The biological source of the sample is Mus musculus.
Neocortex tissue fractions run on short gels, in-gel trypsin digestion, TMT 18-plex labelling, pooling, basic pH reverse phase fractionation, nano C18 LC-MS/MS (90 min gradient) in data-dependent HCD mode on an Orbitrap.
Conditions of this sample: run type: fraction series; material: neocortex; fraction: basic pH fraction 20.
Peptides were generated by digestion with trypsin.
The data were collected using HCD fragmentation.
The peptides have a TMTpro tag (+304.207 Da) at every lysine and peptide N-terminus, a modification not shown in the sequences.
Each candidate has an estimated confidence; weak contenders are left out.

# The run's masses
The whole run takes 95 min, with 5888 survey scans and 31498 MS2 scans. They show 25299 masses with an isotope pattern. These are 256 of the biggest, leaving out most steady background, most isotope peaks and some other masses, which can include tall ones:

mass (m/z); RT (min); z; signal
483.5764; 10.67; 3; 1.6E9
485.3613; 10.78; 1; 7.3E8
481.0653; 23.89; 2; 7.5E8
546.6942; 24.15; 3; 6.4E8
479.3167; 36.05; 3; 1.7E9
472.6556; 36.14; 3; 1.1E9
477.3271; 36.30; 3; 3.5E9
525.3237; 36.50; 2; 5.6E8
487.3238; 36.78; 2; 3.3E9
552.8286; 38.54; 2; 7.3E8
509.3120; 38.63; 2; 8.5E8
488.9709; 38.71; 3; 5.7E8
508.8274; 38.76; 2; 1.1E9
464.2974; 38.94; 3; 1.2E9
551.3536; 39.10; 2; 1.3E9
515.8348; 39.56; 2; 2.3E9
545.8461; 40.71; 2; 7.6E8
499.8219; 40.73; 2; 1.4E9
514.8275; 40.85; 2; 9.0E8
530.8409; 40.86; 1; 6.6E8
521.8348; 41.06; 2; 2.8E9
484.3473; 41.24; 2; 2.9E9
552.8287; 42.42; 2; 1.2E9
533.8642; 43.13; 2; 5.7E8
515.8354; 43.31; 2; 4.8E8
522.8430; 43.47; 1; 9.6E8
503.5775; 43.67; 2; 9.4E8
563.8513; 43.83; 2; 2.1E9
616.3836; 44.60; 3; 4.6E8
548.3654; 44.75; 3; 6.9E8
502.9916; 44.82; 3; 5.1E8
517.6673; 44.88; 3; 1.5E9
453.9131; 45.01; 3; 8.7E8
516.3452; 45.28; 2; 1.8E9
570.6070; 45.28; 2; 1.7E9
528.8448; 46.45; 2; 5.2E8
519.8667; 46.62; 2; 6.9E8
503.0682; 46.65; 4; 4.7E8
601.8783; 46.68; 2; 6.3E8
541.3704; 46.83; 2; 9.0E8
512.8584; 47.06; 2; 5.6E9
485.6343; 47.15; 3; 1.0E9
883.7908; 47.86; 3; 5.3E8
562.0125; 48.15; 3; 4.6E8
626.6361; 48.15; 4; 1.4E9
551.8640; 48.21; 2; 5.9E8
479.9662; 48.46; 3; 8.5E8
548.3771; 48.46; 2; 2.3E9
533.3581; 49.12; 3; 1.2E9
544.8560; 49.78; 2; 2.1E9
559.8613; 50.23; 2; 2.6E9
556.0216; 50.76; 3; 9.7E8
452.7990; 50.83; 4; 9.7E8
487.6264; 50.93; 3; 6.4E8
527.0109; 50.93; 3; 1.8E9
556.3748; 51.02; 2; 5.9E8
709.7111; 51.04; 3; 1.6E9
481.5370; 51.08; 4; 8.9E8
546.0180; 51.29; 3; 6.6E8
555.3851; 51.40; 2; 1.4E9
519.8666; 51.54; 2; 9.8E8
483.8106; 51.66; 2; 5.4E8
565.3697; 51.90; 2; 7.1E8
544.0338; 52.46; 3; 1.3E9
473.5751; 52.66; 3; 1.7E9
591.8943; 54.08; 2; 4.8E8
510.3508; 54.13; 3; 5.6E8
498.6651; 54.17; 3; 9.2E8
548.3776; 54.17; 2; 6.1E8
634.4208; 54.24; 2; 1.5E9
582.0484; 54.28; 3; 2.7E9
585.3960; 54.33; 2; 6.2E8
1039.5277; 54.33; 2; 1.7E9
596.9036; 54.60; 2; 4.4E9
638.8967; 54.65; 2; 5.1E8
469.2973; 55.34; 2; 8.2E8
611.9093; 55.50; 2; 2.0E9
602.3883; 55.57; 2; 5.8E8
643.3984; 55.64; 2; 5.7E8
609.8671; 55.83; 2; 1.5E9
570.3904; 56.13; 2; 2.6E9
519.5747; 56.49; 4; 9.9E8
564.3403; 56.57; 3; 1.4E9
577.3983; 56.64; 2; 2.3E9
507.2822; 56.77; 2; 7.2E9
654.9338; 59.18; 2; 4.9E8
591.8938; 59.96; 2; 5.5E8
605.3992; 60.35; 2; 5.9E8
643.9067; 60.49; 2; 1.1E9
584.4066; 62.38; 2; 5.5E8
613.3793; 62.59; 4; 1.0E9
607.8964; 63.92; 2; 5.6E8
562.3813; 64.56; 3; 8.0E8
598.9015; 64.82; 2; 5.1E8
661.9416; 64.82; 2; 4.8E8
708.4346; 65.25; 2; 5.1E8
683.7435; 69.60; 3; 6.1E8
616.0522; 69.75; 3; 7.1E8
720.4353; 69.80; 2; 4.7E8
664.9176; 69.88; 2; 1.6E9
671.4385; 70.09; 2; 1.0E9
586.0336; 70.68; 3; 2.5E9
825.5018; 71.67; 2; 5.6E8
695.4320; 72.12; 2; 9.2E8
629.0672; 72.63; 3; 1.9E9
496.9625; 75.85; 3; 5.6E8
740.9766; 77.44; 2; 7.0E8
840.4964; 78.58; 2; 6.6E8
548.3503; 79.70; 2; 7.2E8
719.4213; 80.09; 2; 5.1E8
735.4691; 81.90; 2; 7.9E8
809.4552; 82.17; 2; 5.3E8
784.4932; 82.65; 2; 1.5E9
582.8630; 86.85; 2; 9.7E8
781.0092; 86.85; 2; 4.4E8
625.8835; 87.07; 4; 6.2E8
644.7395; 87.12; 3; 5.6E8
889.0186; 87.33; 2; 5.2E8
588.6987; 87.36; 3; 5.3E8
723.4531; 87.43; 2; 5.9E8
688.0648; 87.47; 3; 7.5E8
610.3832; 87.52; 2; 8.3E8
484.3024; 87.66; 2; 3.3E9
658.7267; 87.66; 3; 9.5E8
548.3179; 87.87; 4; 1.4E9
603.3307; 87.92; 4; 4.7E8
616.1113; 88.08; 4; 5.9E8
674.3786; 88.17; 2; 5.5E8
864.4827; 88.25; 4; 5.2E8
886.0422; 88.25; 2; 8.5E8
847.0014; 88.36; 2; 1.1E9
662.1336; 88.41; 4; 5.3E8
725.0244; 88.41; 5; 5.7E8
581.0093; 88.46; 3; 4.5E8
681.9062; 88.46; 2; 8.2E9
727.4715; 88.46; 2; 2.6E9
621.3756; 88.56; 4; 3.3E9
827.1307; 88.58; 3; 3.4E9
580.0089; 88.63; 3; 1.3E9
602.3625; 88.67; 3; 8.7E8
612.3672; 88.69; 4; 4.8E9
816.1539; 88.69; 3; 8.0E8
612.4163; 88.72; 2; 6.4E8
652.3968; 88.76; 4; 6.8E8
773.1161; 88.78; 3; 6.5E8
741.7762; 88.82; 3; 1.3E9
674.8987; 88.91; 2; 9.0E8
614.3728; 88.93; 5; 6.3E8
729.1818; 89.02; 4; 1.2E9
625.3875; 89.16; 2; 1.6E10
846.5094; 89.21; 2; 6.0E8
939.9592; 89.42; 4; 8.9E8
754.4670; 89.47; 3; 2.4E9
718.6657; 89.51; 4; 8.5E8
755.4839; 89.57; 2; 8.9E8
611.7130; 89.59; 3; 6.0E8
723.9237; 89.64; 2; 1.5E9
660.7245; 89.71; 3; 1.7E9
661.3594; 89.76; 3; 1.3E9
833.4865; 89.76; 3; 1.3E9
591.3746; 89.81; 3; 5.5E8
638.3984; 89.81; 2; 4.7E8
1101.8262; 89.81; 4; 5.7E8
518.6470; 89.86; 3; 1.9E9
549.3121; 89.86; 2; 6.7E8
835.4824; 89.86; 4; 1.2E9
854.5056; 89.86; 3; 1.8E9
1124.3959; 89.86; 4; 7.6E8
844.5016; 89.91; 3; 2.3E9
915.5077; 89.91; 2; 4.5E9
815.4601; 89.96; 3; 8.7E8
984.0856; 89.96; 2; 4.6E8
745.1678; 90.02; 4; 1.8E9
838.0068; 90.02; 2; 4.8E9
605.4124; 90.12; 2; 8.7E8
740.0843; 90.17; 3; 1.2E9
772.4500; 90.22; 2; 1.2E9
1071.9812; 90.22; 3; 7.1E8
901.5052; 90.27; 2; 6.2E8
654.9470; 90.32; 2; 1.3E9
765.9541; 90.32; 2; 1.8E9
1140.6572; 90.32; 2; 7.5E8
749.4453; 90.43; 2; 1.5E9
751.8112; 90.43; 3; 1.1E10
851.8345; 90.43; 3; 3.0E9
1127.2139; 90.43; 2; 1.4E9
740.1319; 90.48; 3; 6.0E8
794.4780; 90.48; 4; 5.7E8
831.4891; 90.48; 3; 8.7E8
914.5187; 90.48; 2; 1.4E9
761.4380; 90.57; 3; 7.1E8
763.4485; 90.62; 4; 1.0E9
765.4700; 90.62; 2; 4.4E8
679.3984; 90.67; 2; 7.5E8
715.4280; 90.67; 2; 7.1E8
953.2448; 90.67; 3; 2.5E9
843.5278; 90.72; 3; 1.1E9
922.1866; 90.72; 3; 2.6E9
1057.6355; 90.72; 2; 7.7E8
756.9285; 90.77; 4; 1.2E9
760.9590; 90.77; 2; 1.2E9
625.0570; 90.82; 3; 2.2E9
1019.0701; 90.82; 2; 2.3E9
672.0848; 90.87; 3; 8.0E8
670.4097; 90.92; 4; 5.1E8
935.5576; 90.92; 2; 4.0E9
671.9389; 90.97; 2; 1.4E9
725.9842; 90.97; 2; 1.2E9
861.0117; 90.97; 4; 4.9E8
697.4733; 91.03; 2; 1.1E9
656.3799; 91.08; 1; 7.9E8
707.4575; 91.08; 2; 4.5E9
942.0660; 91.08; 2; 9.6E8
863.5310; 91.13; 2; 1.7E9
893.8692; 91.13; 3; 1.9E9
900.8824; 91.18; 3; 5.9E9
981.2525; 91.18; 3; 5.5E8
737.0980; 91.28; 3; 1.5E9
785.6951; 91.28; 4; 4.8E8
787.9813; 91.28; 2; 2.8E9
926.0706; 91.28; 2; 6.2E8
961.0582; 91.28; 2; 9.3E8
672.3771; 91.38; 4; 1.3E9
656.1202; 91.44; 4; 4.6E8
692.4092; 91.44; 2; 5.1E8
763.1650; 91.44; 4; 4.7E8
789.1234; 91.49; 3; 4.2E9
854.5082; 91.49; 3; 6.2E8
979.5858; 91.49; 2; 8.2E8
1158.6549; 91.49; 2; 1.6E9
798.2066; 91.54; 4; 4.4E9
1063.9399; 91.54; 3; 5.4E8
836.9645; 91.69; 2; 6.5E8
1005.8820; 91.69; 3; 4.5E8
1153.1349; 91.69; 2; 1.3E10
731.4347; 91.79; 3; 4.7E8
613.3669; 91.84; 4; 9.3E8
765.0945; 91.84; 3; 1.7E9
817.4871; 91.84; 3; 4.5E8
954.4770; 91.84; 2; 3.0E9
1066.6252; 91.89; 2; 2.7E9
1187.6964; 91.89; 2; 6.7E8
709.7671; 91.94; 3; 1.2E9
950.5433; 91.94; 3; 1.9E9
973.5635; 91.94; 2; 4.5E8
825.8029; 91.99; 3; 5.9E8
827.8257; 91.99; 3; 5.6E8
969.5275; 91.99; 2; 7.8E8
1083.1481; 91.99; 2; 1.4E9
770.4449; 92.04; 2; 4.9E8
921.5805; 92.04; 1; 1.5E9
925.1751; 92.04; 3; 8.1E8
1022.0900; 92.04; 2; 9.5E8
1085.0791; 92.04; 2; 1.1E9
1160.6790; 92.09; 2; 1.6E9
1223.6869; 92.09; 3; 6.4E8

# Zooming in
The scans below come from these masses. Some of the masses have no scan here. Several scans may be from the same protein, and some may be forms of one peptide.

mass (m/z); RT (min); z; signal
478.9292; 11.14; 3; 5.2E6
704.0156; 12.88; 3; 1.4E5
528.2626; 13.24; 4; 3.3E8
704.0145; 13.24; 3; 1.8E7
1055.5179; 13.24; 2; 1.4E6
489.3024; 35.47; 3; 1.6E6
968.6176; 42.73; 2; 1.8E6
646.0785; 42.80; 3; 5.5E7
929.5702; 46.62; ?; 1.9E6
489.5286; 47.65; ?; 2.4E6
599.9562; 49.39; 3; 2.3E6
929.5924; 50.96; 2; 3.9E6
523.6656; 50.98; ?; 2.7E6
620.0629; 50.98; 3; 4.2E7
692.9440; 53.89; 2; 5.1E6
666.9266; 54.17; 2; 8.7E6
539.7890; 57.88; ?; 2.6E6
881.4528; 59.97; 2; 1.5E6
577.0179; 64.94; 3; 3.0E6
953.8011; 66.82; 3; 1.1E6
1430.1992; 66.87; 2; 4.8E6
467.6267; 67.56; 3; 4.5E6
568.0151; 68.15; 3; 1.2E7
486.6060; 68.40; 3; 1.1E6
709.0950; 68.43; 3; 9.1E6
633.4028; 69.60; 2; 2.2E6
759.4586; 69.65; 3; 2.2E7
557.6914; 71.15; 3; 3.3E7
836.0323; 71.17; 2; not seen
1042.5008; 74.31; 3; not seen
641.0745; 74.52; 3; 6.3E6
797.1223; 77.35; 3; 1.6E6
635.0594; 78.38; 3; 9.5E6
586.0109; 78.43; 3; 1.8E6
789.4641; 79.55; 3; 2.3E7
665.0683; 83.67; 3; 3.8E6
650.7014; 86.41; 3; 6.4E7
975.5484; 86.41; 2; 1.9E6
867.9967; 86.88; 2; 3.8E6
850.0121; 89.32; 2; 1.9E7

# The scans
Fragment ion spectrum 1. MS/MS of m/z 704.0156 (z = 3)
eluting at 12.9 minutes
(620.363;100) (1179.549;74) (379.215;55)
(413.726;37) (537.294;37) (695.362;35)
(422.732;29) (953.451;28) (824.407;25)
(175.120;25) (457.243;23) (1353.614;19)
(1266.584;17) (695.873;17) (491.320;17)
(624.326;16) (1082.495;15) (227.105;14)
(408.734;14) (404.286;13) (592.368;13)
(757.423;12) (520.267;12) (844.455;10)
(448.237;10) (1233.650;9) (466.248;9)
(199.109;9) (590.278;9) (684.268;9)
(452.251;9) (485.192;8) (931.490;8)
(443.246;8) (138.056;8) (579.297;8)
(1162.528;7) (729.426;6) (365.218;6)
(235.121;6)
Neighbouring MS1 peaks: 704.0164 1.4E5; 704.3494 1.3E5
Peak identities:
b3 620.363
y10 1179.549
b4²⁺ 379.215
b5-H2O²⁺ 413.726
y4 537.294
y6 695.362
b5²⁺ 422.732
y8 953.451
y7 824.407
y1 175.120
b6-H2O²⁺ 457.243
y12 1353.614
y11 1266.584
b2 491.320
y5 624.326
y9 1082.495
int. PE 227.105
b1 404.286
a3 592.368
b4 757.423
y4-NH3 520.267
b5 844.455
b6²⁺ 466.248
int. PE-CO 199.109
y10²⁺ 590.278
int. PEEE 485.192
b6 931.490
b8²⁺ 579.297
y10-NH3 1162.528
a4 729.426
int. PH 235.121
Top candidate: VSEHSSPEEEASPHQR
Match probability: 99%
Source protein: Protein phosphatase 1 regulatory subunit 1B (Ppp1r1b, Q60829)

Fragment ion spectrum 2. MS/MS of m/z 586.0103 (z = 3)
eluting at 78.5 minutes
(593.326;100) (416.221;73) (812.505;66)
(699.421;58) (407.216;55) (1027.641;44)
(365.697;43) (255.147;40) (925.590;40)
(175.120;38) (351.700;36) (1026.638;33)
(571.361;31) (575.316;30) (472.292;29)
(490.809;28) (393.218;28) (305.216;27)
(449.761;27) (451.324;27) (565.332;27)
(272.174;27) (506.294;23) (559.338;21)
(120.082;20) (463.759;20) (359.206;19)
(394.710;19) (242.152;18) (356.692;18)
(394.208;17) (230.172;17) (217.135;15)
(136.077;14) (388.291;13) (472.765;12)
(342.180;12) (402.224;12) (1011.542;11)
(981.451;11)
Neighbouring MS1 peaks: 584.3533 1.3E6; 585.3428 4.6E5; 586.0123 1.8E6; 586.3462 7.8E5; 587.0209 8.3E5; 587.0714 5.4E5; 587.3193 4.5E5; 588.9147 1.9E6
Peak identities:
b3 593.326
b5²⁺ 416.221
y7 812.505
y6 699.421
b5-H2O²⁺ 407.216
b4²⁺ 365.697
y2-NH3 255.147
y8 925.590
y1 175.120
y9 1026.638
y5 571.361
b3-H2O 575.316
y4 472.292
intact tag 305.216
a3 565.332
y2 272.174
b2 506.294
b6-H2O²⁺ 463.759
y3 359.206
int. LQ 242.152
b4-H2O²⁺ 356.692
b6²⁺ 472.765
y3-NH3 342.180
Top candidate: NSSHTLLQVLSPR
Match probability: 99%
Source protein: Lysine-specific demethylase 5A (Kdm5a, Q3UXZ9)

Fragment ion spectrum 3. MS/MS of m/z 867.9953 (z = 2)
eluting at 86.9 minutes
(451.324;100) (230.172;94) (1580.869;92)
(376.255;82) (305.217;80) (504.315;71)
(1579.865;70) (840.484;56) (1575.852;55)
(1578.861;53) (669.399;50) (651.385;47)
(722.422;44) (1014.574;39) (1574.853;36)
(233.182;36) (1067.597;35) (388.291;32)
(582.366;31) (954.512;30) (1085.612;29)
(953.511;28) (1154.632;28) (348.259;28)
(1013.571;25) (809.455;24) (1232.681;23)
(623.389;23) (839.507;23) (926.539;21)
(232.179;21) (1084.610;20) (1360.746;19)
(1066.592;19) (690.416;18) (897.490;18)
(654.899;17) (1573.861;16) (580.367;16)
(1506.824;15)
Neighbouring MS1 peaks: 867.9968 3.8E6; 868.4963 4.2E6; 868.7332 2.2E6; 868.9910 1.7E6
Peak identities:
y1 451.324
b1 376.255
intact tag 305.217
b2 504.315
y3 669.399
b3 651.385
b4 722.422
y2 582.366
b7 13C 954.512
b7 953.511
a1 348.259
y7 1013.571
b5 809.455
a3 623.389
y5 839.507
y6 926.539
y8 1084.610
b8 1066.592
Top candidate: AQFASSGLSMK
Match probability: 99%
Source protein: Conserved oligomeric Golgi complex subunit 1 (Cog1, Q9Z160)

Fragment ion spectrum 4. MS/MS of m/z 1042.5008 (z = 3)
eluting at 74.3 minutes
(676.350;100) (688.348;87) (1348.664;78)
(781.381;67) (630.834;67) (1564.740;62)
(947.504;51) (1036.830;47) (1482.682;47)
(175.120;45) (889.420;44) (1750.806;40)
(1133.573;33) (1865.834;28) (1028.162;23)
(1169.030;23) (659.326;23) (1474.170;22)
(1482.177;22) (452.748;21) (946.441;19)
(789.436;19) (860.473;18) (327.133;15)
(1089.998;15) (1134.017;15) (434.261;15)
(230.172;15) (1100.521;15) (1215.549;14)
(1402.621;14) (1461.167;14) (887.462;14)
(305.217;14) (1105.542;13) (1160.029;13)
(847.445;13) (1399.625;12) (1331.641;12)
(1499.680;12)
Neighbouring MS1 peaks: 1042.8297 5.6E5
Peak identities:
y6 676.350
b9²⁺ 688.348
y13 1348.664
b11²⁺ 781.381
b8²⁺ 630.834
y15 1564.740
y9 947.504
parent-NH3³⁺ 1036.830
y1 175.120
b13²⁺ 889.420
y17 1750.806
y11 1133.573
y18 1865.834
b19²⁺ 1169.030
y6-NH3 659.326
b5²⁺ 452.748
b14²⁺ 946.441
y7 789.436
y8 860.473
b17²⁺ 1089.998
b1 434.261
b5-NH3 887.462
intact tag 305.217
b19-H2O²⁺ 1160.029
y13-NH3 1331.641
Top candidate: ENAERLQDDADTDNTGESALPTMTAR
Match probability: 99%
Source protein: A-type voltage-gated potassium channel KCND2 (Kcnd2, Q9Z0V2)

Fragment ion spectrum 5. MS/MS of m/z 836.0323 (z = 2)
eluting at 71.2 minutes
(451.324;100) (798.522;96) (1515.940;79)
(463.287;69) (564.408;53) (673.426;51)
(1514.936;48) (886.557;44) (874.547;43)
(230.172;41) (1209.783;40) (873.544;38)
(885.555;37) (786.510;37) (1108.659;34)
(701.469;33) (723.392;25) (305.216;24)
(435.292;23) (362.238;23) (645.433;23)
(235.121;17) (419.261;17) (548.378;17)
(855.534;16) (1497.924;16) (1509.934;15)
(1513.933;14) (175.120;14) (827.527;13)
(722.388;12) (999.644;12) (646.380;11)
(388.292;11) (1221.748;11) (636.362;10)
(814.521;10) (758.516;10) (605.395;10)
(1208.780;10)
Peak identities:
y1 451.324
y4 798.522
b2 463.287
y2 564.408
b4 673.426
b6 873.544
y5 885.555
b5 786.510
y3 701.469
intact tag 305.216
a2 435.292
b1 362.238
a4 645.433
int. PH 235.121
b6-H2O 855.534
parent-NH3²⁺ 827.527
a5 758.516
y8 1208.780
Top candidate: GTPLISPHIK
Match probability: 99%
Source protein: Fatty acid synthase (Fasn, P19096)

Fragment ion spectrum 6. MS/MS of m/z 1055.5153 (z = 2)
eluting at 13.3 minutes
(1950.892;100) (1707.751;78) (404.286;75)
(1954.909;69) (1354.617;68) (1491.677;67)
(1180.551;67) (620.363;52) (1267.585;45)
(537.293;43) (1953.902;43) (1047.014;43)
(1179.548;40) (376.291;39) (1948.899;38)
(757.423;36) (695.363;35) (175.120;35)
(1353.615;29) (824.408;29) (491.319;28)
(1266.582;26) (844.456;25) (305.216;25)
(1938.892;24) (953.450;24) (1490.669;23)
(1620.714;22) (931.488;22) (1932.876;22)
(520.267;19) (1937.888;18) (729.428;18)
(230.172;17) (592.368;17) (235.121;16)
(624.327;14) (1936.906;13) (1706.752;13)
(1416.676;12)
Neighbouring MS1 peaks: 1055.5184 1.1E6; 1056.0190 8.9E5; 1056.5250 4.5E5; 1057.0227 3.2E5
Same neutral mass as scan 1, at another charge and at about the same time. Shared peaks include scan 1's y4, y5, y6, y7, y8, y10, y11 and y12.
Peak identities:
b1 404.286
b3 620.363
y4 537.293
parent-NH3²⁺ 1047.014
y10 1179.548
a1 376.291
b4 757.423
y6 695.363
y1 175.120
y12 1353.615
y7 824.408
b2 491.319
y11 1266.582
b5 844.456
intact tag 305.216
y8 953.450
y13 1490.669
b6 931.488
y4-NH3 520.267
a4 729.428
a3 592.368
int. PH 235.121
y5 624.327
y15 1706.752
Top candidate: VSEHSSPEEEASPHQR
Match probability: 99%
Source protein: Protein phosphatase 1 regulatory subunit 1B (Ppp1r1b, Q60829)

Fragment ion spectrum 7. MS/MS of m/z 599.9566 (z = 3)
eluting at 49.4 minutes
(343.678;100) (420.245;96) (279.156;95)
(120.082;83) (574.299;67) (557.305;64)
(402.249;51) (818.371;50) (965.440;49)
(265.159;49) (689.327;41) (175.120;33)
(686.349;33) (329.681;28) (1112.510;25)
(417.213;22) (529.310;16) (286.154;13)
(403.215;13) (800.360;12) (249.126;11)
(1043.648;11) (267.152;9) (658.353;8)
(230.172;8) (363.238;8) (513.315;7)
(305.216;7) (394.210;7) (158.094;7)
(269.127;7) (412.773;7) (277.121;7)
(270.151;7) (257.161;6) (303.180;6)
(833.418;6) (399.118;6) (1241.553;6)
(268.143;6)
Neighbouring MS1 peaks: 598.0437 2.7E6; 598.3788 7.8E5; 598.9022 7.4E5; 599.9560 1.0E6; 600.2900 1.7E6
Peak identities:
b3²⁺ 343.678
b1 420.245
b2²⁺ 279.156
imm(F) 120.082
y5 574.299
b2 557.305
y3 402.249
y7 818.371
y8 965.440
y6 689.327
y1 175.120
b3 686.349
y9 1112.510
b4²⁺ 417.213
a2 529.310
y2-NH3 286.154
y7-H2O 800.360
int. EF-CO 249.126
a3 658.353
intact tag 305.216
y1-NH3 158.094
int. EF 277.121
b2-H2O²⁺ 270.151
y2 303.180
b4 833.418
y10 1241.553
Top candidate: DHEFFEDGDVQR
Match probability: 99%
Source protein: Zinc finger protein 511 (Znf511, Q6P0X2)

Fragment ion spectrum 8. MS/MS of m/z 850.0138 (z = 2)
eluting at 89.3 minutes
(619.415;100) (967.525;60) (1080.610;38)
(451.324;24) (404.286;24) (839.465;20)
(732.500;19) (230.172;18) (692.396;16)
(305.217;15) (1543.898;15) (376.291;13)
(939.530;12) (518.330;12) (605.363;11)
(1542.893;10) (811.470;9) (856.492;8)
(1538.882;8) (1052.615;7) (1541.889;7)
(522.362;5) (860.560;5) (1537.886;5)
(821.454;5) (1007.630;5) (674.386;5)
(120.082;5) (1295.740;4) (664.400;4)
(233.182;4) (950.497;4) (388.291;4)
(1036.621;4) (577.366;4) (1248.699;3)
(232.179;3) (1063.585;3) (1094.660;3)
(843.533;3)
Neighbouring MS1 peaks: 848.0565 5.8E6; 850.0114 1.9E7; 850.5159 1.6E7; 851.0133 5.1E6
Peak identities:
y3 619.415
b6 967.525
b7 1080.610
y1 451.324
b1 404.286
b5 839.465
y4 732.500
b4 692.396
intact tag 305.217
a1 376.291
a6 939.530
b2 518.330
b3 605.363
a5 811.470
a7 1052.615
y2 522.362
y5 860.560
b5-H2O 821.454
y6 1007.630
b4-H2O 674.386
imm(F) 120.082
y9 1295.740
a4 664.400
b6-NH3 950.497
a3 577.366
b9 1248.699
b7-NH3 1063.585
y7 1094.660
y5-NH3 843.533
Top candidate: VNSSFQLPAK
Match probability: 99%
Source protein: Phosphatidylinositol 4,5-bisphosphate 5-phosphatase A (Inpp5j, P59644)

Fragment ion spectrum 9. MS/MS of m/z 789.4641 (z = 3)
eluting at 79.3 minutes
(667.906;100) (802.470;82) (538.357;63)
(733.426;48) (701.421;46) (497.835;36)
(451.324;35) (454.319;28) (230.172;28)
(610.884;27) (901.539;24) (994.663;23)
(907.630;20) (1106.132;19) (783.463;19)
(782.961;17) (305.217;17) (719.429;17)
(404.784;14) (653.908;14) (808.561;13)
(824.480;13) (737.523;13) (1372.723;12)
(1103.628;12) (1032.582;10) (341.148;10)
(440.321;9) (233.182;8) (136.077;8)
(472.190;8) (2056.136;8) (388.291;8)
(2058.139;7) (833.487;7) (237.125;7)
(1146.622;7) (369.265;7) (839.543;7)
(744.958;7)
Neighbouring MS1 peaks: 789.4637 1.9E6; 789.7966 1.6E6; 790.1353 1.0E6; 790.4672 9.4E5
Peak identities:
b7²⁺ 667.906
y4 802.470
y2 538.357
b8²⁺ 733.426
y3 701.421
b4²⁺ 497.835
y1 451.324
b3²⁺ 454.319
b6²⁺ 610.884
y5 901.539
b4 994.663
b3 907.630
parent-H2O³⁺ 783.463
b9²⁺ 782.961
intact tag 305.217
b2²⁺ 404.784
b2 808.561
b10-H2O²⁺ 824.480
b1 737.523
y9 1372.723
y6 1032.582
int. PEN 341.148
imm(Y) 136.077
int. PENM 472.190
b10²⁺ 833.487
y7 1146.622
b1²⁺ 369.265
Top candidate: KAVSPENMVTYSK
Match probability: 99%
Source protein: OX-2 membrane glycoprotein (Cd200, O54901)

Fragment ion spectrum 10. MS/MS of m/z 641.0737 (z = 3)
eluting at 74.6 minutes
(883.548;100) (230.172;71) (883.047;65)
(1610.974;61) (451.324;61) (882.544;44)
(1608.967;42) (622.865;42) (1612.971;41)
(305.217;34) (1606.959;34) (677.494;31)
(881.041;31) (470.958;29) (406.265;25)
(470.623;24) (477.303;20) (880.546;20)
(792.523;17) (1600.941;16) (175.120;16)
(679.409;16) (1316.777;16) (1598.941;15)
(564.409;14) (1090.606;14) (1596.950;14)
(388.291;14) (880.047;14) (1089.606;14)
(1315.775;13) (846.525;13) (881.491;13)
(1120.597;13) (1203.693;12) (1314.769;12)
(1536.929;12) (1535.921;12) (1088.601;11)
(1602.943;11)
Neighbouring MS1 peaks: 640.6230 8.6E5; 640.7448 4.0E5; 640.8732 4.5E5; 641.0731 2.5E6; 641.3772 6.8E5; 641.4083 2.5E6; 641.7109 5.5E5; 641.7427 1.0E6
Peak identities:
y1 451.324
b6²⁺ 622.865
intact tag 305.217
y3 677.494
b1 406.265
b2 477.303
y4 792.523
b7²⁺ 679.409
y2 564.409
Top candidate: TAYGKDLIK
Match probability: 99%
Source protein: Annexin A11 (Anxa11, P97384)

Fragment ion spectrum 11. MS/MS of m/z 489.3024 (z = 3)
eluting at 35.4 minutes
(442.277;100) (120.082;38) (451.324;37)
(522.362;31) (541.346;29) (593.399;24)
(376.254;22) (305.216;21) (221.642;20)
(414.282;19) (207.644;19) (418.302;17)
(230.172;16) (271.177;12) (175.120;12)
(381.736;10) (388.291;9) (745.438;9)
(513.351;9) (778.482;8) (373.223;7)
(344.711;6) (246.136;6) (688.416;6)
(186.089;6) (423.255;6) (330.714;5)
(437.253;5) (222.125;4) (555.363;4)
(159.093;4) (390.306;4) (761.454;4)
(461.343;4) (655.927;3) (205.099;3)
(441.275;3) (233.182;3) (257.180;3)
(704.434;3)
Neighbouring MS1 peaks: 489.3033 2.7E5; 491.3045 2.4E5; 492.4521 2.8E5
Peak identities:
b1 442.277
imm(F) 120.082
y1 451.324
y2 522.362
b2 541.346
y3 593.399
intact tag 305.216
b1²⁺ 221.642
a1 414.282
b2²⁺ 271.177
b4 745.438
a2 513.351
y5 778.482
b4²⁺ 373.223
b3²⁺ 344.711
b3 688.416
int. GQ 186.089
b5²⁺ 437.253
y5-NH3 761.454
int. FG 205.099
y4-NH3 704.434
Top candidate: HVFGQAAK
Match probability: 99%
Source protein: Isoform B of Coronin-6 (Coro6, Q920M5-2) (or a close relative)

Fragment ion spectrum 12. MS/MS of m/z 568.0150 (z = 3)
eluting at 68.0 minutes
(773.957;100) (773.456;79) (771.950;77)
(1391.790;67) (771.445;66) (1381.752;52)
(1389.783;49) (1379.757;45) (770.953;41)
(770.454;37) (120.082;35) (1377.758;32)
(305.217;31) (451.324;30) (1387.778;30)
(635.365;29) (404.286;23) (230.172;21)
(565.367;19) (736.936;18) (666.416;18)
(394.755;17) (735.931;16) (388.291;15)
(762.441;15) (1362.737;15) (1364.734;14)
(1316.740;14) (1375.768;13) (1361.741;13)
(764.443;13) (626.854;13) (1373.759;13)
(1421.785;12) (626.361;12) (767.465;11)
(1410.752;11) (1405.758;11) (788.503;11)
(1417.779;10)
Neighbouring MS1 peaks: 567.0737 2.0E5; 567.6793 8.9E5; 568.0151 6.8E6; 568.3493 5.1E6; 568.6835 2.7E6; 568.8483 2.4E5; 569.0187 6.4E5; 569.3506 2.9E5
Peak identities:
imm(F) 120.082
intact tag 305.217
y1 451.324
b1 404.286
y2 565.367
y3 666.416
b4²⁺ 394.755
b8²⁺ 626.361
y4 767.465
b4 788.503
Top candidate: VIRDFTTNK
Match probability: 99%
Source protein: ELAV-like protein 3 (Elavl3, Q60900)

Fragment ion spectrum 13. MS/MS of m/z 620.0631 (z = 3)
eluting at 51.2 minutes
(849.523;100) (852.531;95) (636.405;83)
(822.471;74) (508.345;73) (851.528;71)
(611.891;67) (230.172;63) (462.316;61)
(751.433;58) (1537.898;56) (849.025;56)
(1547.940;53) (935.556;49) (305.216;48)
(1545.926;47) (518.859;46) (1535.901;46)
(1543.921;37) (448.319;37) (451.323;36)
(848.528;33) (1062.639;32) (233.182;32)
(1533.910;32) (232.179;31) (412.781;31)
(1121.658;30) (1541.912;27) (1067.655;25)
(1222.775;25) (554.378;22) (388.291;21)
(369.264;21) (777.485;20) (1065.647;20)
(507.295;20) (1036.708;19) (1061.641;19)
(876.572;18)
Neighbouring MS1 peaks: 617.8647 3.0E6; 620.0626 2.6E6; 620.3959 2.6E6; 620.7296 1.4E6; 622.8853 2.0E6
Peak identities:
y3 636.405
y5 822.471
y2 508.345
b6²⁺ 611.891
b3²⁺ 462.316
y4 751.433
y6 935.556
intact tag 305.216
b4²⁺ 518.859
y1 451.323
b2²⁺ 412.781
y8 1121.658
b6 1222.775
b5²⁺ 554.378
b1²⁺ 369.264
b4 1036.708
Top candidate: KSVLADQGK
Match probability: 99%
Source protein: Bcl-2-associated transcription factor 1 (Bclaf1, Q8K019)

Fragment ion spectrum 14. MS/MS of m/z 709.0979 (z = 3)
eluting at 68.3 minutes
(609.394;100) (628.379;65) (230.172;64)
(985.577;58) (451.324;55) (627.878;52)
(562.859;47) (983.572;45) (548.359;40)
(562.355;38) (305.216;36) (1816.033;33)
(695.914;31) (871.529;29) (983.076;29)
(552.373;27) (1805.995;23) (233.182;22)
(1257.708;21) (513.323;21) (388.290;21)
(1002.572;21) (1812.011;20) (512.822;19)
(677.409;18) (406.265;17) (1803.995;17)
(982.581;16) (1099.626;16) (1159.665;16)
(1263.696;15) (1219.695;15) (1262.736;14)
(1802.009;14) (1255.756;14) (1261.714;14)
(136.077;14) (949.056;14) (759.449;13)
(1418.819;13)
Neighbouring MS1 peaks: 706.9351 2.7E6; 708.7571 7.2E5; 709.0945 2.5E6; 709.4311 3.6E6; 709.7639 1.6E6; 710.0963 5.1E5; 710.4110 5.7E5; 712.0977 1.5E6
Peak identities:
y3 609.394
b6²⁺ 13C 628.379
y1 451.324
b6²⁺ 627.878
b5²⁺ 13C 562.859
b5²⁺ 562.355
intact tag 305.216
y5 871.529
y2 552.373
b4²⁺ 13C 513.323
y6 1002.572
b4²⁺ 512.822
b1 406.265
imm(Y) 136.077
Top candidate: TKEGVMYVGTK
Match probability: 99%
Source protein: Gamma-synuclein (Sncg, Q9Z0F7)

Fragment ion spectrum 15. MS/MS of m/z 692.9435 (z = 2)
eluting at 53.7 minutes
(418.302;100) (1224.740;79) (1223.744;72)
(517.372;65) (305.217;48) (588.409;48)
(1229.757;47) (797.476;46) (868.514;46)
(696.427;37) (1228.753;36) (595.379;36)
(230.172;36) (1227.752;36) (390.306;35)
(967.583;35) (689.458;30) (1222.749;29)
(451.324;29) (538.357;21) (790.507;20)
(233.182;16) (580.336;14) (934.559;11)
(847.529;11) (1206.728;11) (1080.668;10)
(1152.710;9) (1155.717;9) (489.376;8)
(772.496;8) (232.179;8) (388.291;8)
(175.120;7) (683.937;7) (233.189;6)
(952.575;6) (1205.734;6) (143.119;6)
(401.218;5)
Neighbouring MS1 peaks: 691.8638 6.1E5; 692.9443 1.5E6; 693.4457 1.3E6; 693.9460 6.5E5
Peak identities:
b1 418.302
b2 517.372
intact tag 305.217
b3 588.409
y5 797.476
y6 868.514
y4 696.427
y3 595.379
a1 390.306
y7 967.583
b4 689.458
y1 451.324
y2 538.357
b5 790.507
b7 934.559
b6 847.529
a2 489.376
b5-H2O 772.496
parent-H2O²⁺ 683.937
Top candidate: LVATTGSK
Match probability: 99%
Source protein: Dimethyladenosine transferase 1, mitochondrial (Tfb1m, Q8JZM0)

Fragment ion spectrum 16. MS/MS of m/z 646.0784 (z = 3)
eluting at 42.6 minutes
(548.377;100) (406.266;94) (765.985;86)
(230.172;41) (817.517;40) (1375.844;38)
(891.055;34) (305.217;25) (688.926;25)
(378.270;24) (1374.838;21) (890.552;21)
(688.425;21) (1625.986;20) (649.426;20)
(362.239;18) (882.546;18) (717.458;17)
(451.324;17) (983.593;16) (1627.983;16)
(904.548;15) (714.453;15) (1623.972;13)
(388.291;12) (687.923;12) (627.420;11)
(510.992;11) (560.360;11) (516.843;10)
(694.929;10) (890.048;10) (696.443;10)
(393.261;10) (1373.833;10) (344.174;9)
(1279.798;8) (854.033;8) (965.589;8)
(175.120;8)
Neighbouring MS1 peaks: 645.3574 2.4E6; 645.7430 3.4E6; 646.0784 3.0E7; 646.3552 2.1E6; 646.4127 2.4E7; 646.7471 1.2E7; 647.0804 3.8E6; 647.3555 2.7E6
Peak identities:
y2 548.377
b1 406.266
y9²⁺ 765.985
y5 817.517
intact tag 305.217
a1 378.270
y3 649.426
int. PPKSPA 882.546
y8²⁺ 717.458
y1 451.324
y6 904.548
int. PPKS 714.453
int. PPK 627.420
y9³⁺ 510.992
b5²⁺ 560.360
b4²⁺ 516.843
b8²⁺ 694.929
Top candidate: TPPKSPATPK
Match probability: 99%
Source protein: Microtubule-associated protein 2 (Map2, P20357)

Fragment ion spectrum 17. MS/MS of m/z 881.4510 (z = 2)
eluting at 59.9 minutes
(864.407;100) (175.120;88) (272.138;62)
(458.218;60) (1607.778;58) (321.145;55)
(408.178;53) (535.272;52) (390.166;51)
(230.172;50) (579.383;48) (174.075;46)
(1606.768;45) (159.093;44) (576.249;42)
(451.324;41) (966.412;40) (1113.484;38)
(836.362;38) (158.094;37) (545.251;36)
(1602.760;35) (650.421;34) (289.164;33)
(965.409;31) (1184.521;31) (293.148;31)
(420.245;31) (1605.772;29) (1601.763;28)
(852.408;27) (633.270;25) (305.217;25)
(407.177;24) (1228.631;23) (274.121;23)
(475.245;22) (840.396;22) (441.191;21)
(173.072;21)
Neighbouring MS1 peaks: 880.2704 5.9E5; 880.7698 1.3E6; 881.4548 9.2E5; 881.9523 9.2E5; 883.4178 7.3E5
Peak identities:
b2 535.272
y3 579.383
y1 451.324
b5 836.362
y4 650.421
b6 965.409
b1 420.245
intact tag 305.217
Top candidate: DDGEDEFAGAK
Match probability: 99%
Source protein: Cell cycle and apoptosis regulator protein 2 (Ccar2, Q8VDP4)

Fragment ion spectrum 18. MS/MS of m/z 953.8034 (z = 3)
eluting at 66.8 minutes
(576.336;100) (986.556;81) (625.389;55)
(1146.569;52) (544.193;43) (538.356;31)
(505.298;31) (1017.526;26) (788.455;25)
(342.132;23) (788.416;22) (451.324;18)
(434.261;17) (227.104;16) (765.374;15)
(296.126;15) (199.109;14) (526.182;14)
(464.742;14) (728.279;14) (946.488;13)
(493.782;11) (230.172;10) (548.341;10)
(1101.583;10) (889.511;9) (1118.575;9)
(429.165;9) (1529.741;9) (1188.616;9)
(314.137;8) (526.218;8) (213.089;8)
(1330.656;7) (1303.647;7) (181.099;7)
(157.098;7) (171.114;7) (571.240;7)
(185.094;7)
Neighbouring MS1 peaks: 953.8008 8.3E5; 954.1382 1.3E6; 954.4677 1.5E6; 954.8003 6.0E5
Peak identities:
b3 576.336
y6 986.556
y3 625.389
b9 1146.569
int. PEDSD 544.193
y2 538.356
b2 505.298
b8 1017.526
y4 788.455
int. PED 342.132
b5 788.416
y1 451.324
b1 434.261
int. EP 227.104
y11²⁺ 765.374
int. PDT-H2O 296.126
int. PT 199.109
b7 946.488
y6²⁺ 493.782
a3 548.341
y7 1101.583
a9 1118.575
int. SPED 429.165
y11 1529.741
y8 1188.616
int. PDT 314.137
int. PSPED 526.218
int. PD 213.089
b11 1330.656
y9 1303.647
int. PT-H2O 181.099
int. PS-CO 157.098
int. PT-CO 171.114
int. PDTGAE 571.240
int. PS 185.094
Top candidate: EAAPDTGAEPSPEDSDPTYSSK
Match probability: 99%
Source protein: Cell cycle and apoptosis regulator protein 2 (Ccar2, Q8VDP4)

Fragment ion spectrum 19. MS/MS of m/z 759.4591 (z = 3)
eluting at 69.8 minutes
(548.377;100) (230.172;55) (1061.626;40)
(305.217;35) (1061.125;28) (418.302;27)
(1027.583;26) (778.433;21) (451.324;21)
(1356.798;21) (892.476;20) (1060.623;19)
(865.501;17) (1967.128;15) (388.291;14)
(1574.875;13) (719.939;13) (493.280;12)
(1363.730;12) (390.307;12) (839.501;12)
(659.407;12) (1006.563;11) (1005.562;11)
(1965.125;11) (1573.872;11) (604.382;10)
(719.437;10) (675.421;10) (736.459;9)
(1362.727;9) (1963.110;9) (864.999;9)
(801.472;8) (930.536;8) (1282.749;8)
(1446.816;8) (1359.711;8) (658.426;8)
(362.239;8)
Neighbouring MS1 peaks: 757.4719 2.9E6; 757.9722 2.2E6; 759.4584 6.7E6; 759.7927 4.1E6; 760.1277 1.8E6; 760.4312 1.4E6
Peak identities:
y2 548.377
intact tag 305.217
b1 418.302
b5 778.433
y1 451.324
b6 892.476
b10²⁺ 13C 865.501
b8²⁺ 13C 719.939
a1 390.307
y4 839.501
y3-NH3 659.407
b7 13C 1006.563
b7 1005.562
b8²⁺ 719.437
b10²⁺ 864.999
y3-H2O 658.426
Top candidate: IGSTDNIKYQPK
Match probability: 99%
Source protein: Microtubule-associated protein 2 (Map2, P20357)

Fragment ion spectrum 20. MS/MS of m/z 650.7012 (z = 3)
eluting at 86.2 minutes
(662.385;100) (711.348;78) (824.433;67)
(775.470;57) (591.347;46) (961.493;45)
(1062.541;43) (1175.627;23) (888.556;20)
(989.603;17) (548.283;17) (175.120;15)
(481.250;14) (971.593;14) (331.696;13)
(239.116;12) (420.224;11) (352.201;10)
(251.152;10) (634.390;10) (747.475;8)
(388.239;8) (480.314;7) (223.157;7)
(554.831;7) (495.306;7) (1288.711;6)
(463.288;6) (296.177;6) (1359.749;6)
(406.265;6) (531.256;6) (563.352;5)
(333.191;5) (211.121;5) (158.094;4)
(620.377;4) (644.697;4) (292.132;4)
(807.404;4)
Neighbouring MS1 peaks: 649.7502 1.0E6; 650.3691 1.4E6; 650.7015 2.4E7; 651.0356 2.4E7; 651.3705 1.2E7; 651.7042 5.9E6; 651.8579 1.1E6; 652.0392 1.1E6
Peak identities:
b4 662.385
y6 711.348
y7 824.433
b5 775.470
b3 591.347
y8 961.493
y9 1062.541
y10 1175.627
b6 888.556
b7 989.603
y5 548.283
y1 175.120
y8²⁺ 481.250
b7-H2O 971.593
int. TH 239.116
y4 420.224
int. LTH 352.201
int. HL 251.152
a4 634.390
a5 747.475
int. HL-CO 223.157
b8-H2O²⁺ 554.831
y11 1288.711
b2 463.288
y12 1359.749
b1 406.265
y5-NH3 531.256
a3 563.352
y3 333.191
int. TH-CO 211.121
y1-NH3 158.094
b9²⁺ 620.377
parent-H2O³⁺ 644.697
int. YQ 292.132
y7-NH3 807.404
Top candidate: TGQALLTHLYQSSAR
Match probability: 99%
Source protein: ELAV-like protein 3 (Elavl3, Q60900)

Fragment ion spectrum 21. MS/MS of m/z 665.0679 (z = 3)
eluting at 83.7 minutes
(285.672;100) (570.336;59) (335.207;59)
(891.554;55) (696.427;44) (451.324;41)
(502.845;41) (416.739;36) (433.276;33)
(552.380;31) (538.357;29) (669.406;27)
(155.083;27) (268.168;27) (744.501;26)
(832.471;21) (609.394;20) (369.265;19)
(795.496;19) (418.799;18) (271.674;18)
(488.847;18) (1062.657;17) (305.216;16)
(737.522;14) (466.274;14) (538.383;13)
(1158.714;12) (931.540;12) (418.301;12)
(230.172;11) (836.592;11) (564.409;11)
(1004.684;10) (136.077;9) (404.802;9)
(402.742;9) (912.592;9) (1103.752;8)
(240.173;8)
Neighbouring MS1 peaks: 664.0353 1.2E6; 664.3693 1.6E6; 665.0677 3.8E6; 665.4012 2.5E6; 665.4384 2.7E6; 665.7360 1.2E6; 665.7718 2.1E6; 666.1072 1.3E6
Peak identities:
b3²⁺ 285.672
b3 570.336
b4²⁺ 335.207
y6-NH3 891.554
y4 696.427
y1 451.324
b5²⁺ 416.739
b2 433.276
y2 538.357
b4 669.406
int. PG 155.083
int. PGI 268.168
b5 832.471
y3 609.394
y5 795.496
y8 1062.657
intact tag 305.216
b6²⁺ 466.274
b6 931.540
imm(Y) 136.077
Top candidate: GAHVYVPGIVSASK
Match probability: 99%
Source protein: tRNA (cytosine(72)-C(5))-methyltransferase NSUN6 (Nsun6, Q7TS68)

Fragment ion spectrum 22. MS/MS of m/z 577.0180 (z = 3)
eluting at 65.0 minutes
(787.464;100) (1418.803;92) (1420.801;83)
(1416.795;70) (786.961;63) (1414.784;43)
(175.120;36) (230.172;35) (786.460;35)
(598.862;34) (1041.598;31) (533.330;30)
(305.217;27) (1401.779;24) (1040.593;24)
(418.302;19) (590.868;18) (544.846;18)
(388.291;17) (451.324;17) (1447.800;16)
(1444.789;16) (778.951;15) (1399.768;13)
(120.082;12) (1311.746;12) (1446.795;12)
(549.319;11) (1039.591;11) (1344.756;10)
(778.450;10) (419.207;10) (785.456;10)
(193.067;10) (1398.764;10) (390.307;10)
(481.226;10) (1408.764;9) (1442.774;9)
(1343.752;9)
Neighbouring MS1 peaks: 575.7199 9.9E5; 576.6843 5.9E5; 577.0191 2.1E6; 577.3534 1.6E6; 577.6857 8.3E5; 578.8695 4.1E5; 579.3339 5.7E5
Peak identities:
y1 175.120
y7²⁺ 598.862
b2 533.330
intact tag 305.217
b1 418.302
b5²⁺ 590.868
imm(F) 120.082
y8 1311.746
y4 549.319
y3-NH3 419.207
a1 390.307
Top candidate: IDSQKLNFR
Match probability: 99%
Source protein: Microtubule-associated protein 2 (Map2, P20357)

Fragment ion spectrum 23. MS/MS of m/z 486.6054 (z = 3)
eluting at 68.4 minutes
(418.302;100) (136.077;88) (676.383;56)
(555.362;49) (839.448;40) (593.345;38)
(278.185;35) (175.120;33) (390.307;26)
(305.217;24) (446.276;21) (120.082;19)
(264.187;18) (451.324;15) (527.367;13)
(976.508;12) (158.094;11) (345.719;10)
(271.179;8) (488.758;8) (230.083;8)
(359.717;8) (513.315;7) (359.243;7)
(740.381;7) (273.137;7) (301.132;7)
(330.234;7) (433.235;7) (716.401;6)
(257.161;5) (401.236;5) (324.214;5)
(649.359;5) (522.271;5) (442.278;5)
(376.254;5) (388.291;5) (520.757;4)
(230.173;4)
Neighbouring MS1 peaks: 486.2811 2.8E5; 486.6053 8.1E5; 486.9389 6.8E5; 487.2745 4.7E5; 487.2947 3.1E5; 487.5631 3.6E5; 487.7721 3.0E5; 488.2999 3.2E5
Peak identities:
b1 418.302
imm(Y) 136.077
y6-CH4SO 676.383
b2 555.362
y7-CH4SO 839.448
y5 593.345
b2²⁺ 278.185
y1 175.120
a1 390.307
intact tag 305.217
y4 446.276
imm(F) 120.082
a2 527.367
y8-CH4SO 976.508
y1-NH3 158.094
y2-NH3 271.179
y8-CH4SO²⁺ 488.758
b3²⁺ 359.717
y3 359.243
y6 740.381
int. HY-CO 273.137
int. HY 301.132
b4²⁺ 433.235
y8²⁺ 520.757
Top candidate: LHYM(+15.99)FSALR
Match probability: 99%
Source protein: WASH complex subunit 4 (Washc4, Q3UMB9)

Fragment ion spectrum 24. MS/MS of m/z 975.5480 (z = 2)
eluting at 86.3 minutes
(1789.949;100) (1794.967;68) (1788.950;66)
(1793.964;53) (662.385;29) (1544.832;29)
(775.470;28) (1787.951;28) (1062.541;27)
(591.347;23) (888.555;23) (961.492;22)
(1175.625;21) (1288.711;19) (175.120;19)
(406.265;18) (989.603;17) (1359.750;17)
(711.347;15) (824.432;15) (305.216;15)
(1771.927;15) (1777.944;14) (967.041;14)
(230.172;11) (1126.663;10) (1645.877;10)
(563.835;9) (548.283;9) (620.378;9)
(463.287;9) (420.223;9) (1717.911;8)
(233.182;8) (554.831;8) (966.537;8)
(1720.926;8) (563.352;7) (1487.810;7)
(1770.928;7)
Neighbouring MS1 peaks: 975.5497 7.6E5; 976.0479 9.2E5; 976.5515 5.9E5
Same neutral mass as scan 20, in a different charge state and at about the same time. Shared peaks include that scan's y5, y6, y7, y8, y9, y10, y11 and y12.
Peak identities:
b4 662.385
y14 1544.832
b5 775.470
y9 1062.541
b3 591.347
b6 888.555
y8 961.492
y10 1175.625
y11 1288.711
y1 175.120
b1 406.265
b7 989.603
y12 1359.750
y6 711.347
y7 824.432
intact tag 305.216
parent-NH3²⁺ 967.041
b8 1126.663
b8²⁺ 563.835
y5 548.283
b9²⁺ 620.378
b2 463.287
y4 420.223
b8-H2O²⁺ 554.831
parent-H2O²⁺ 966.537
a3 563.352
y13 1487.810
Top candidate: TGQALLTHLYQSSAR
Match probability: 99%
Source protein: ELAV-like protein 3 (Elavl3, Q60900)

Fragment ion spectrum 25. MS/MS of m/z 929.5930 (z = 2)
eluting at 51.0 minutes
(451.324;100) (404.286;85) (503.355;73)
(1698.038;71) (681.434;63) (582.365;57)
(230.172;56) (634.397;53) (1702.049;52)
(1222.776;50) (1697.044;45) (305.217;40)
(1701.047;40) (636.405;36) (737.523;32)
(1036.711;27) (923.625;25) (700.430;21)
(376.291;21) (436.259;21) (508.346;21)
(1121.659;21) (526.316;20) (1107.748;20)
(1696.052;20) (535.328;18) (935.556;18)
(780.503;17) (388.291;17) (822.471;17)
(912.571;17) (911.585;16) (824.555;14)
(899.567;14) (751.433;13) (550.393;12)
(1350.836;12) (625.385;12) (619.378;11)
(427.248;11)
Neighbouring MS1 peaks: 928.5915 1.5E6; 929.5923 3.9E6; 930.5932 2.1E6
The same neutral mass as scan 13, at another charge and at about the same time. The peaks in common include scan 13's b6, y1, y2, y3, y4, y5, y6 and y8.
Peak identities:
y1 451.324
b6 1222.776
intact tag 305.217
y3 636.405
b1 737.523
b4 1036.711
b3 923.625
y2 508.346
y8 1121.659
b5 1107.748
y6 935.556
y5 822.471
b2 824.555
y4 751.433
b7 1350.836
y3-NH3 619.378
Top candidate: KSVLADQGK
Match probability: 99%
Source protein: Bcl-2-associated transcription factor 1 (Bclaf1, Q8K019)

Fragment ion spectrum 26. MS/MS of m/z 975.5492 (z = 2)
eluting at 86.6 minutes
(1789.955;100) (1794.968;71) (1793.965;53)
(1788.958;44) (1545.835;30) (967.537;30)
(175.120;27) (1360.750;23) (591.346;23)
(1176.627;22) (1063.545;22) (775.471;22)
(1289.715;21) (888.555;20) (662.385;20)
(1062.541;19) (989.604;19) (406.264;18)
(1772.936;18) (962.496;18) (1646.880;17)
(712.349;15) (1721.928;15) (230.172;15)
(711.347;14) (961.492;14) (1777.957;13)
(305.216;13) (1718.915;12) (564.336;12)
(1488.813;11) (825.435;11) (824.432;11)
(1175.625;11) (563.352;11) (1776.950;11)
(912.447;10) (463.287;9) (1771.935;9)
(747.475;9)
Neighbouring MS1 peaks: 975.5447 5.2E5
Same neutral mass as scan 20, at another charge and at about the same time. The peaks in common include that scan's b6, b7, y1, y6, y7, y8, y9 and y10.
Peak identities:
y1 175.120
b3 591.346
y9 13C 1063.545
b5 775.471
b6 888.555
b4 662.385
y9 1062.541
b7 989.604
b1 406.264
y6 711.347
y8 961.492
intact tag 305.216
y7 13C 825.435
y7 824.432
y10 1175.625
a3 563.352
b2 463.287
a5 747.475
Top candidate: TGQALLTHLYQSSAR
Match probability: 99%
Source protein: ELAV-like protein 3 (Elavl3, Q60900)

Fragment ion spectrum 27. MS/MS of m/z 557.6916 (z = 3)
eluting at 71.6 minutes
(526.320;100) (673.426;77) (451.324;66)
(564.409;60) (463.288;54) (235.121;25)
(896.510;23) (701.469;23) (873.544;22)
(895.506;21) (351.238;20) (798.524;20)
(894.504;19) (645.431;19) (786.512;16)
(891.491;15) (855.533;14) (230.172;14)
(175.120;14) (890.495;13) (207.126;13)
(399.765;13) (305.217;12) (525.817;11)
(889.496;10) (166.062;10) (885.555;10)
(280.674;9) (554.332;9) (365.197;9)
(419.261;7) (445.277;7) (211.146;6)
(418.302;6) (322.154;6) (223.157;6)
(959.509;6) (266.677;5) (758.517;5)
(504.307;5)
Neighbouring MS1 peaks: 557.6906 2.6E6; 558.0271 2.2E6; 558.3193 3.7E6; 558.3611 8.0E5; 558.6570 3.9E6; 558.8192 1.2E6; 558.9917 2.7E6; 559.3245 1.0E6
The same neutral mass as scan 5, in a different charge state and at about the same time. The peaks in common include that scan's b4, b5, b6, y1, y2, y3, y4 and y5.
Peak identities:
b4 673.426
y1 451.324
y2 564.409
b2 463.288
int. PH 235.121
y3 701.469
b6 873.544
y3²⁺ 351.238
y4 798.524
a4 645.431
b5 786.512
b6-H2O 855.533
int. PH-CO 207.126
y4²⁺ 399.765
intact tag 305.217
y5 885.555
b8²⁺ 554.332
b2-H2O 445.277
int. PL 211.146
int. SPH 322.154
a5 758.517
Top candidate: GTPLISPHIK
Match probability: 99%
Source protein: Fatty acid synthase (Fasn, P19096)

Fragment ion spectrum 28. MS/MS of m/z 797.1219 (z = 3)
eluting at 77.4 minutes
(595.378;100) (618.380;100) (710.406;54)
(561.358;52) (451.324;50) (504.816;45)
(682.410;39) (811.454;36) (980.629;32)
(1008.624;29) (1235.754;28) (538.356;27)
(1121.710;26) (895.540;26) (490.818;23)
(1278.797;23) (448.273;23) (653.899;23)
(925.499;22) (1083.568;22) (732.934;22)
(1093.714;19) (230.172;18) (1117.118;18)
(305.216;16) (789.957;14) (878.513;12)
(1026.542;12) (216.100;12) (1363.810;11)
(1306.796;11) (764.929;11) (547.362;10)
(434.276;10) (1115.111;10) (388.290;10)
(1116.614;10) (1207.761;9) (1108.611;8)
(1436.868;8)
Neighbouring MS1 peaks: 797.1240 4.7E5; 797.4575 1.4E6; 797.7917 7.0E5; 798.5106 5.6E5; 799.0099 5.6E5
Peak identities:
y3 595.378
b8²⁺ 618.380
y4 710.406
b7²⁺ 561.358
y1 451.324
b6²⁺ 504.816
b10²⁺ 682.410
y5 811.454
a6 980.629
b6 1008.624
b8 1235.754
y2 538.356
b7 1121.710
b5 895.540
a9 1278.797
b5²⁺ 448.273
b9²⁺ 653.899
y6 925.499
y8 1083.568
b11²⁺ 732.934
a7 1093.714
intact tag 305.216
b12²⁺ 789.957
b5-NH3 878.513
y7 1026.542
int. TN 216.100
b10 1363.810
b9 1306.796
a8 1207.761
Top candidate: RVYATILNAGTNTDGSK
Match probability: 99%
Source protein: Fatty acid synthase (Fasn, P19096)

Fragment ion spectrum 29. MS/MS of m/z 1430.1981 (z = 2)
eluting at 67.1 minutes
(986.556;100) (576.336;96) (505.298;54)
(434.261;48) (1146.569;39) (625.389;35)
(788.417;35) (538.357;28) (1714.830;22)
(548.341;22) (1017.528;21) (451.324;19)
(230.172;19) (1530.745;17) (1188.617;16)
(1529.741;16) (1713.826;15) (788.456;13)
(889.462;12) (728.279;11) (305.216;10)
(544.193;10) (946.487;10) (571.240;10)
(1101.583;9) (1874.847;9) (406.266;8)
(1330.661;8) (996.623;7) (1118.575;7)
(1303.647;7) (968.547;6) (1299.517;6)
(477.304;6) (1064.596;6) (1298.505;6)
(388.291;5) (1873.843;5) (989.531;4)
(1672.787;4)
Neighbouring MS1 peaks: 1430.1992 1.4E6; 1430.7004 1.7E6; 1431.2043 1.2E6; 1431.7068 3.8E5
Same neutral mass as scan 18, at another charge and at about the same time. Recurring here: that scan's y2, y3, y4, y6, y7, y8, y9 and y11.
Peak identities:
y6 986.556
b3 576.336
b2 505.298
b1 434.261
b9 1146.569
y3 625.389
b5 788.417
y2 538.357
y13 13C 1714.830
a3 548.341
b8 1017.528
y1 451.324
y11 13C 1530.745
y8 1188.617
y11 1529.741
y13 1713.826
y4 788.456
b6 889.462
intact tag 305.216
int. PEDSD 544.193
b7 946.487
int. PDTGAE 571.240
y7 1101.583
b16 13C 1874.847
a1 406.266
b11 1330.661
a9 1118.575
y9 1303.647
y6-H2O 968.547
a2 477.304
b16 1873.843
a8 989.531
Top candidate: EAAPDTGAEPSPEDSDPTYSSK
Match probability: 99%
Source protein: Cell cycle and apoptosis regulator protein 2 (Ccar2, Q8VDP4)

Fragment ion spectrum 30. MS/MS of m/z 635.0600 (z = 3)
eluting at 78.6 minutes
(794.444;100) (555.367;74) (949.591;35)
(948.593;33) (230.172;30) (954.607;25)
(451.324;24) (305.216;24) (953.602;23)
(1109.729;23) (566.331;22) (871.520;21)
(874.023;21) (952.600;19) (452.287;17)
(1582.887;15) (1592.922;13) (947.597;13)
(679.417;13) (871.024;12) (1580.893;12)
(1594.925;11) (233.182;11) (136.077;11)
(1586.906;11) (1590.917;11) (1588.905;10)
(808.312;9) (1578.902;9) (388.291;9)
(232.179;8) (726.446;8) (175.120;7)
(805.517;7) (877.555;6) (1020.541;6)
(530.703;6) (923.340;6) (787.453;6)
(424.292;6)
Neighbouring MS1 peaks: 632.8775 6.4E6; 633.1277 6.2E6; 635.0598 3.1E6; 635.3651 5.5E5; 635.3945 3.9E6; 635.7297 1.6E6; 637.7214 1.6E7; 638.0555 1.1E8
Peak identities:
b4 794.444
y4²⁺ 555.367
y1 451.324
intact tag 305.216
y4 1109.729
b2 566.331
b1 452.287
b3 679.417
y7²⁺ 726.446
b6 1020.541
a1 424.292
Top candidate: FNLDPEKK
Match probability: 99%
Source protein: ATP-binding cassette sub-family C member 8 (Abcc8, B2RUS7)

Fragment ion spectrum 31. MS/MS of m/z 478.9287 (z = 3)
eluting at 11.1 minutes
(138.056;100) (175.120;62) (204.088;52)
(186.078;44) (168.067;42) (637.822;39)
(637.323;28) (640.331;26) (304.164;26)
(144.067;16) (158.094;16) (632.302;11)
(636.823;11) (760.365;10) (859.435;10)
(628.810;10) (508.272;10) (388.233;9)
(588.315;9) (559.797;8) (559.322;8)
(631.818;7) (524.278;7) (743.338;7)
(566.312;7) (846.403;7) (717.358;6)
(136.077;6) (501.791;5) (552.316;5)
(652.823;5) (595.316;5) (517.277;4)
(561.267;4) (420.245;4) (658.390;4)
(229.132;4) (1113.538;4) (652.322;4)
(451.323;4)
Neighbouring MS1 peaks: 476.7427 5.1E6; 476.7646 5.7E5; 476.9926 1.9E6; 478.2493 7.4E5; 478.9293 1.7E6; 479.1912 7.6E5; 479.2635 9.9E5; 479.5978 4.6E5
Peak identities:
y1 175.120
y2 304.164
y1-NH3 158.094
y5 632.302
y6 760.365
y7 859.435
y8²⁺ 508.272
b2-NH3 559.322
y6-NH3 743.338
b7²⁺ 566.312
b6²⁺ 501.791
y4 561.267
b1 420.245
b3-NH3 658.390
Top candidate: DRVQAQEER
Match probability: 99%
Source protein: Isoform B of Coronin-6 (Coro6, Q920M5-2) (or a close relative)

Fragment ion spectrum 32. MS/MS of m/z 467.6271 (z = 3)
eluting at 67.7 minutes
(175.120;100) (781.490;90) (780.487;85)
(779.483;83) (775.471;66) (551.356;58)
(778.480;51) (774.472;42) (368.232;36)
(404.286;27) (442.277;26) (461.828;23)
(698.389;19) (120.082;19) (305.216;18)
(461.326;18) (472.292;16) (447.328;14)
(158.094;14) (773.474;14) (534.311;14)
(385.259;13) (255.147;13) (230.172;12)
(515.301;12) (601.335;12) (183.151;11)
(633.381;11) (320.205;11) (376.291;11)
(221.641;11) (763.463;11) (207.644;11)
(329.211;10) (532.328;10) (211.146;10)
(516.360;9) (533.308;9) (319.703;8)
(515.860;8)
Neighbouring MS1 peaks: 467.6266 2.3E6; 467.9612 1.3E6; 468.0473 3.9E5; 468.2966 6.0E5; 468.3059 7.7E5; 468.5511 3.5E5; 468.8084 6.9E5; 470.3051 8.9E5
Peak identities:
y1 175.120
b1 442.277
intact tag 305.216
y1-NH3 158.094
y5-H2O 515.301
b1²⁺ 221.641
y5 533.308
b3-H2O²⁺ 319.703
Top candidate: HLTIVSLASR
Match probability: 90%
Source protein: COP9 signalosome complex subunit 7b (Cops7b, Q8BV13)

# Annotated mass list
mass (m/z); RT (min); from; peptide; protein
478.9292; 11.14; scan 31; DRVQAQEER; Coro6 (or a close relative)
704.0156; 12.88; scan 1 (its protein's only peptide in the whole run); VSEHSSPEEEASPHQR; Ppp1r1b (rests on one peptide)
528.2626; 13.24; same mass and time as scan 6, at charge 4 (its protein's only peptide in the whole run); VSEHSSPEEEASPHQR; Ppp1r1b (rests on one peptide)
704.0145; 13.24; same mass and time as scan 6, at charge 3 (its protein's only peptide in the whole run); VSEHSSPEEEASPHQR; Ppp1r1b (rests on one peptide)
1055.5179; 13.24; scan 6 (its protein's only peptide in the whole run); VSEHSSPEEEASPHQR; Ppp1r1b (rests on one peptide)
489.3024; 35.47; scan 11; HVFGQAAK; Coro6 (or a close relative)
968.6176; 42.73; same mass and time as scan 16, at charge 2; TPPKSPATPK; Map2
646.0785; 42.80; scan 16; TPPKSPATPK; Map2
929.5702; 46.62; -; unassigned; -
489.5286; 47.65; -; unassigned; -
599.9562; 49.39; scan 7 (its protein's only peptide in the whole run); DHEFFEDGDVQR; Znf511 (rests on one peptide)
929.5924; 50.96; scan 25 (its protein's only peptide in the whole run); KSVLADQGK; Bclaf1 (rests on one peptide)
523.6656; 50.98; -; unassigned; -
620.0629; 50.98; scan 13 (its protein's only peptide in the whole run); KSVLADQGK; Bclaf1 (rests on one peptide)
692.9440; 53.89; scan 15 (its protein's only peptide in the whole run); LVATTGSK; Tfb1m (rests on one peptide)
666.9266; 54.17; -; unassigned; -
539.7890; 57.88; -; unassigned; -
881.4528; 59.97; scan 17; DDGEDEFAGAK; Ccar2
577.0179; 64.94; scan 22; IDSQKLNFR; Map2
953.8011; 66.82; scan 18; EAAPDTGAEPSPEDSDPTYSSK; Ccar2
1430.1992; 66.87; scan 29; EAAPDTGAEPSPEDSDPTYSSK; Ccar2
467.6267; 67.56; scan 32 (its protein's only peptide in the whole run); HLTIVSLASR; Cops7b (rests on one peptide)
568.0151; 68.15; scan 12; VIRDFTTNK; Elavl3
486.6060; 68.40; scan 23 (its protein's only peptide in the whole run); LHYM(+15.99)FSALR; Washc4 (rests on one peptide)
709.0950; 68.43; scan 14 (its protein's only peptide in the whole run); TKEGVMYVGTK; Sncg (rests on one peptide)
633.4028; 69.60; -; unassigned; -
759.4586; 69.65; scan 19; IGSTDNIKYQPK; Map2
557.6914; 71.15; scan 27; GTPLISPHIK; Fasn
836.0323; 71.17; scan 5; GTPLISPHIK; Fasn
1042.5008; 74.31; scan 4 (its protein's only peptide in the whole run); ENAERLQDDADTDNTGESALPTMTAR; Kcnd2 (rests on one peptide)
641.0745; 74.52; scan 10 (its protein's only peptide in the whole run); TAYGKDLIK; Anxa11 (rests on one peptide)
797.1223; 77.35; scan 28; RVYATILNAGTNTDGSK; Fasn
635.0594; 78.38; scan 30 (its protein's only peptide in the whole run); FNLDPEKK; Abcc8 (rests on one peptide)
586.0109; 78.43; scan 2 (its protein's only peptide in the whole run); NSSHTLLQVLSPR; Kdm5a (rests on one peptide)
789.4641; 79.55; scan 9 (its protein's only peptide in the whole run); KAVSPENMVTYSK; Cd200 (rests on one peptide)
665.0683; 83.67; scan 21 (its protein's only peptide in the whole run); GAHVYVPGIVSASK; Nsun6 (rests on one peptide)
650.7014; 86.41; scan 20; TGQALLTHLYQSSAR; Elavl3
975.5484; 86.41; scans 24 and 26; TGQALLTHLYQSSAR; Elavl3
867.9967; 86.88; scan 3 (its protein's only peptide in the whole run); AQFASSGLSMK; Cog1 (rests on one peptide)
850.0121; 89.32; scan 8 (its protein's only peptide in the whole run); VNSSFQLPAK; Inpp5j (rests on one peptide)

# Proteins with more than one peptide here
- Scans 5, 27 and 28: 2 peptides of Fatty acid synthase (Fasn, P19096). These scans cover residues 241-257 and 826-835 of its 2504 residues.
- Scans 11 and 31: 2 peptides of Isoform B of Coronin-6 (Coro6, Q920M5-2). These scans cover residues 13-20 and 447-455 of its 471 residues. Each could also come from a close relative.
- Scans 12, 20, 24 and 26: 2 peptides of ELAV-like protein 3 (Elavl3, Q60900). These scans cover residues 210-224 and 315-323 of its 367 residues.
- Scans 16, 19 and 22: 3 peptides of Microtubule-associated protein 2 (Map2, P20357). These scans cover residues 1650-1659, 1678-1689 and 1758-1766 of its 1828 residues.
- Scans 17, 18 and 29: 2 peptides of Cell cycle and apoptosis regulator protein 2 (Ccar2, Q8VDP4). These scans cover residues 288-309 and 656-666 of its 922 residues.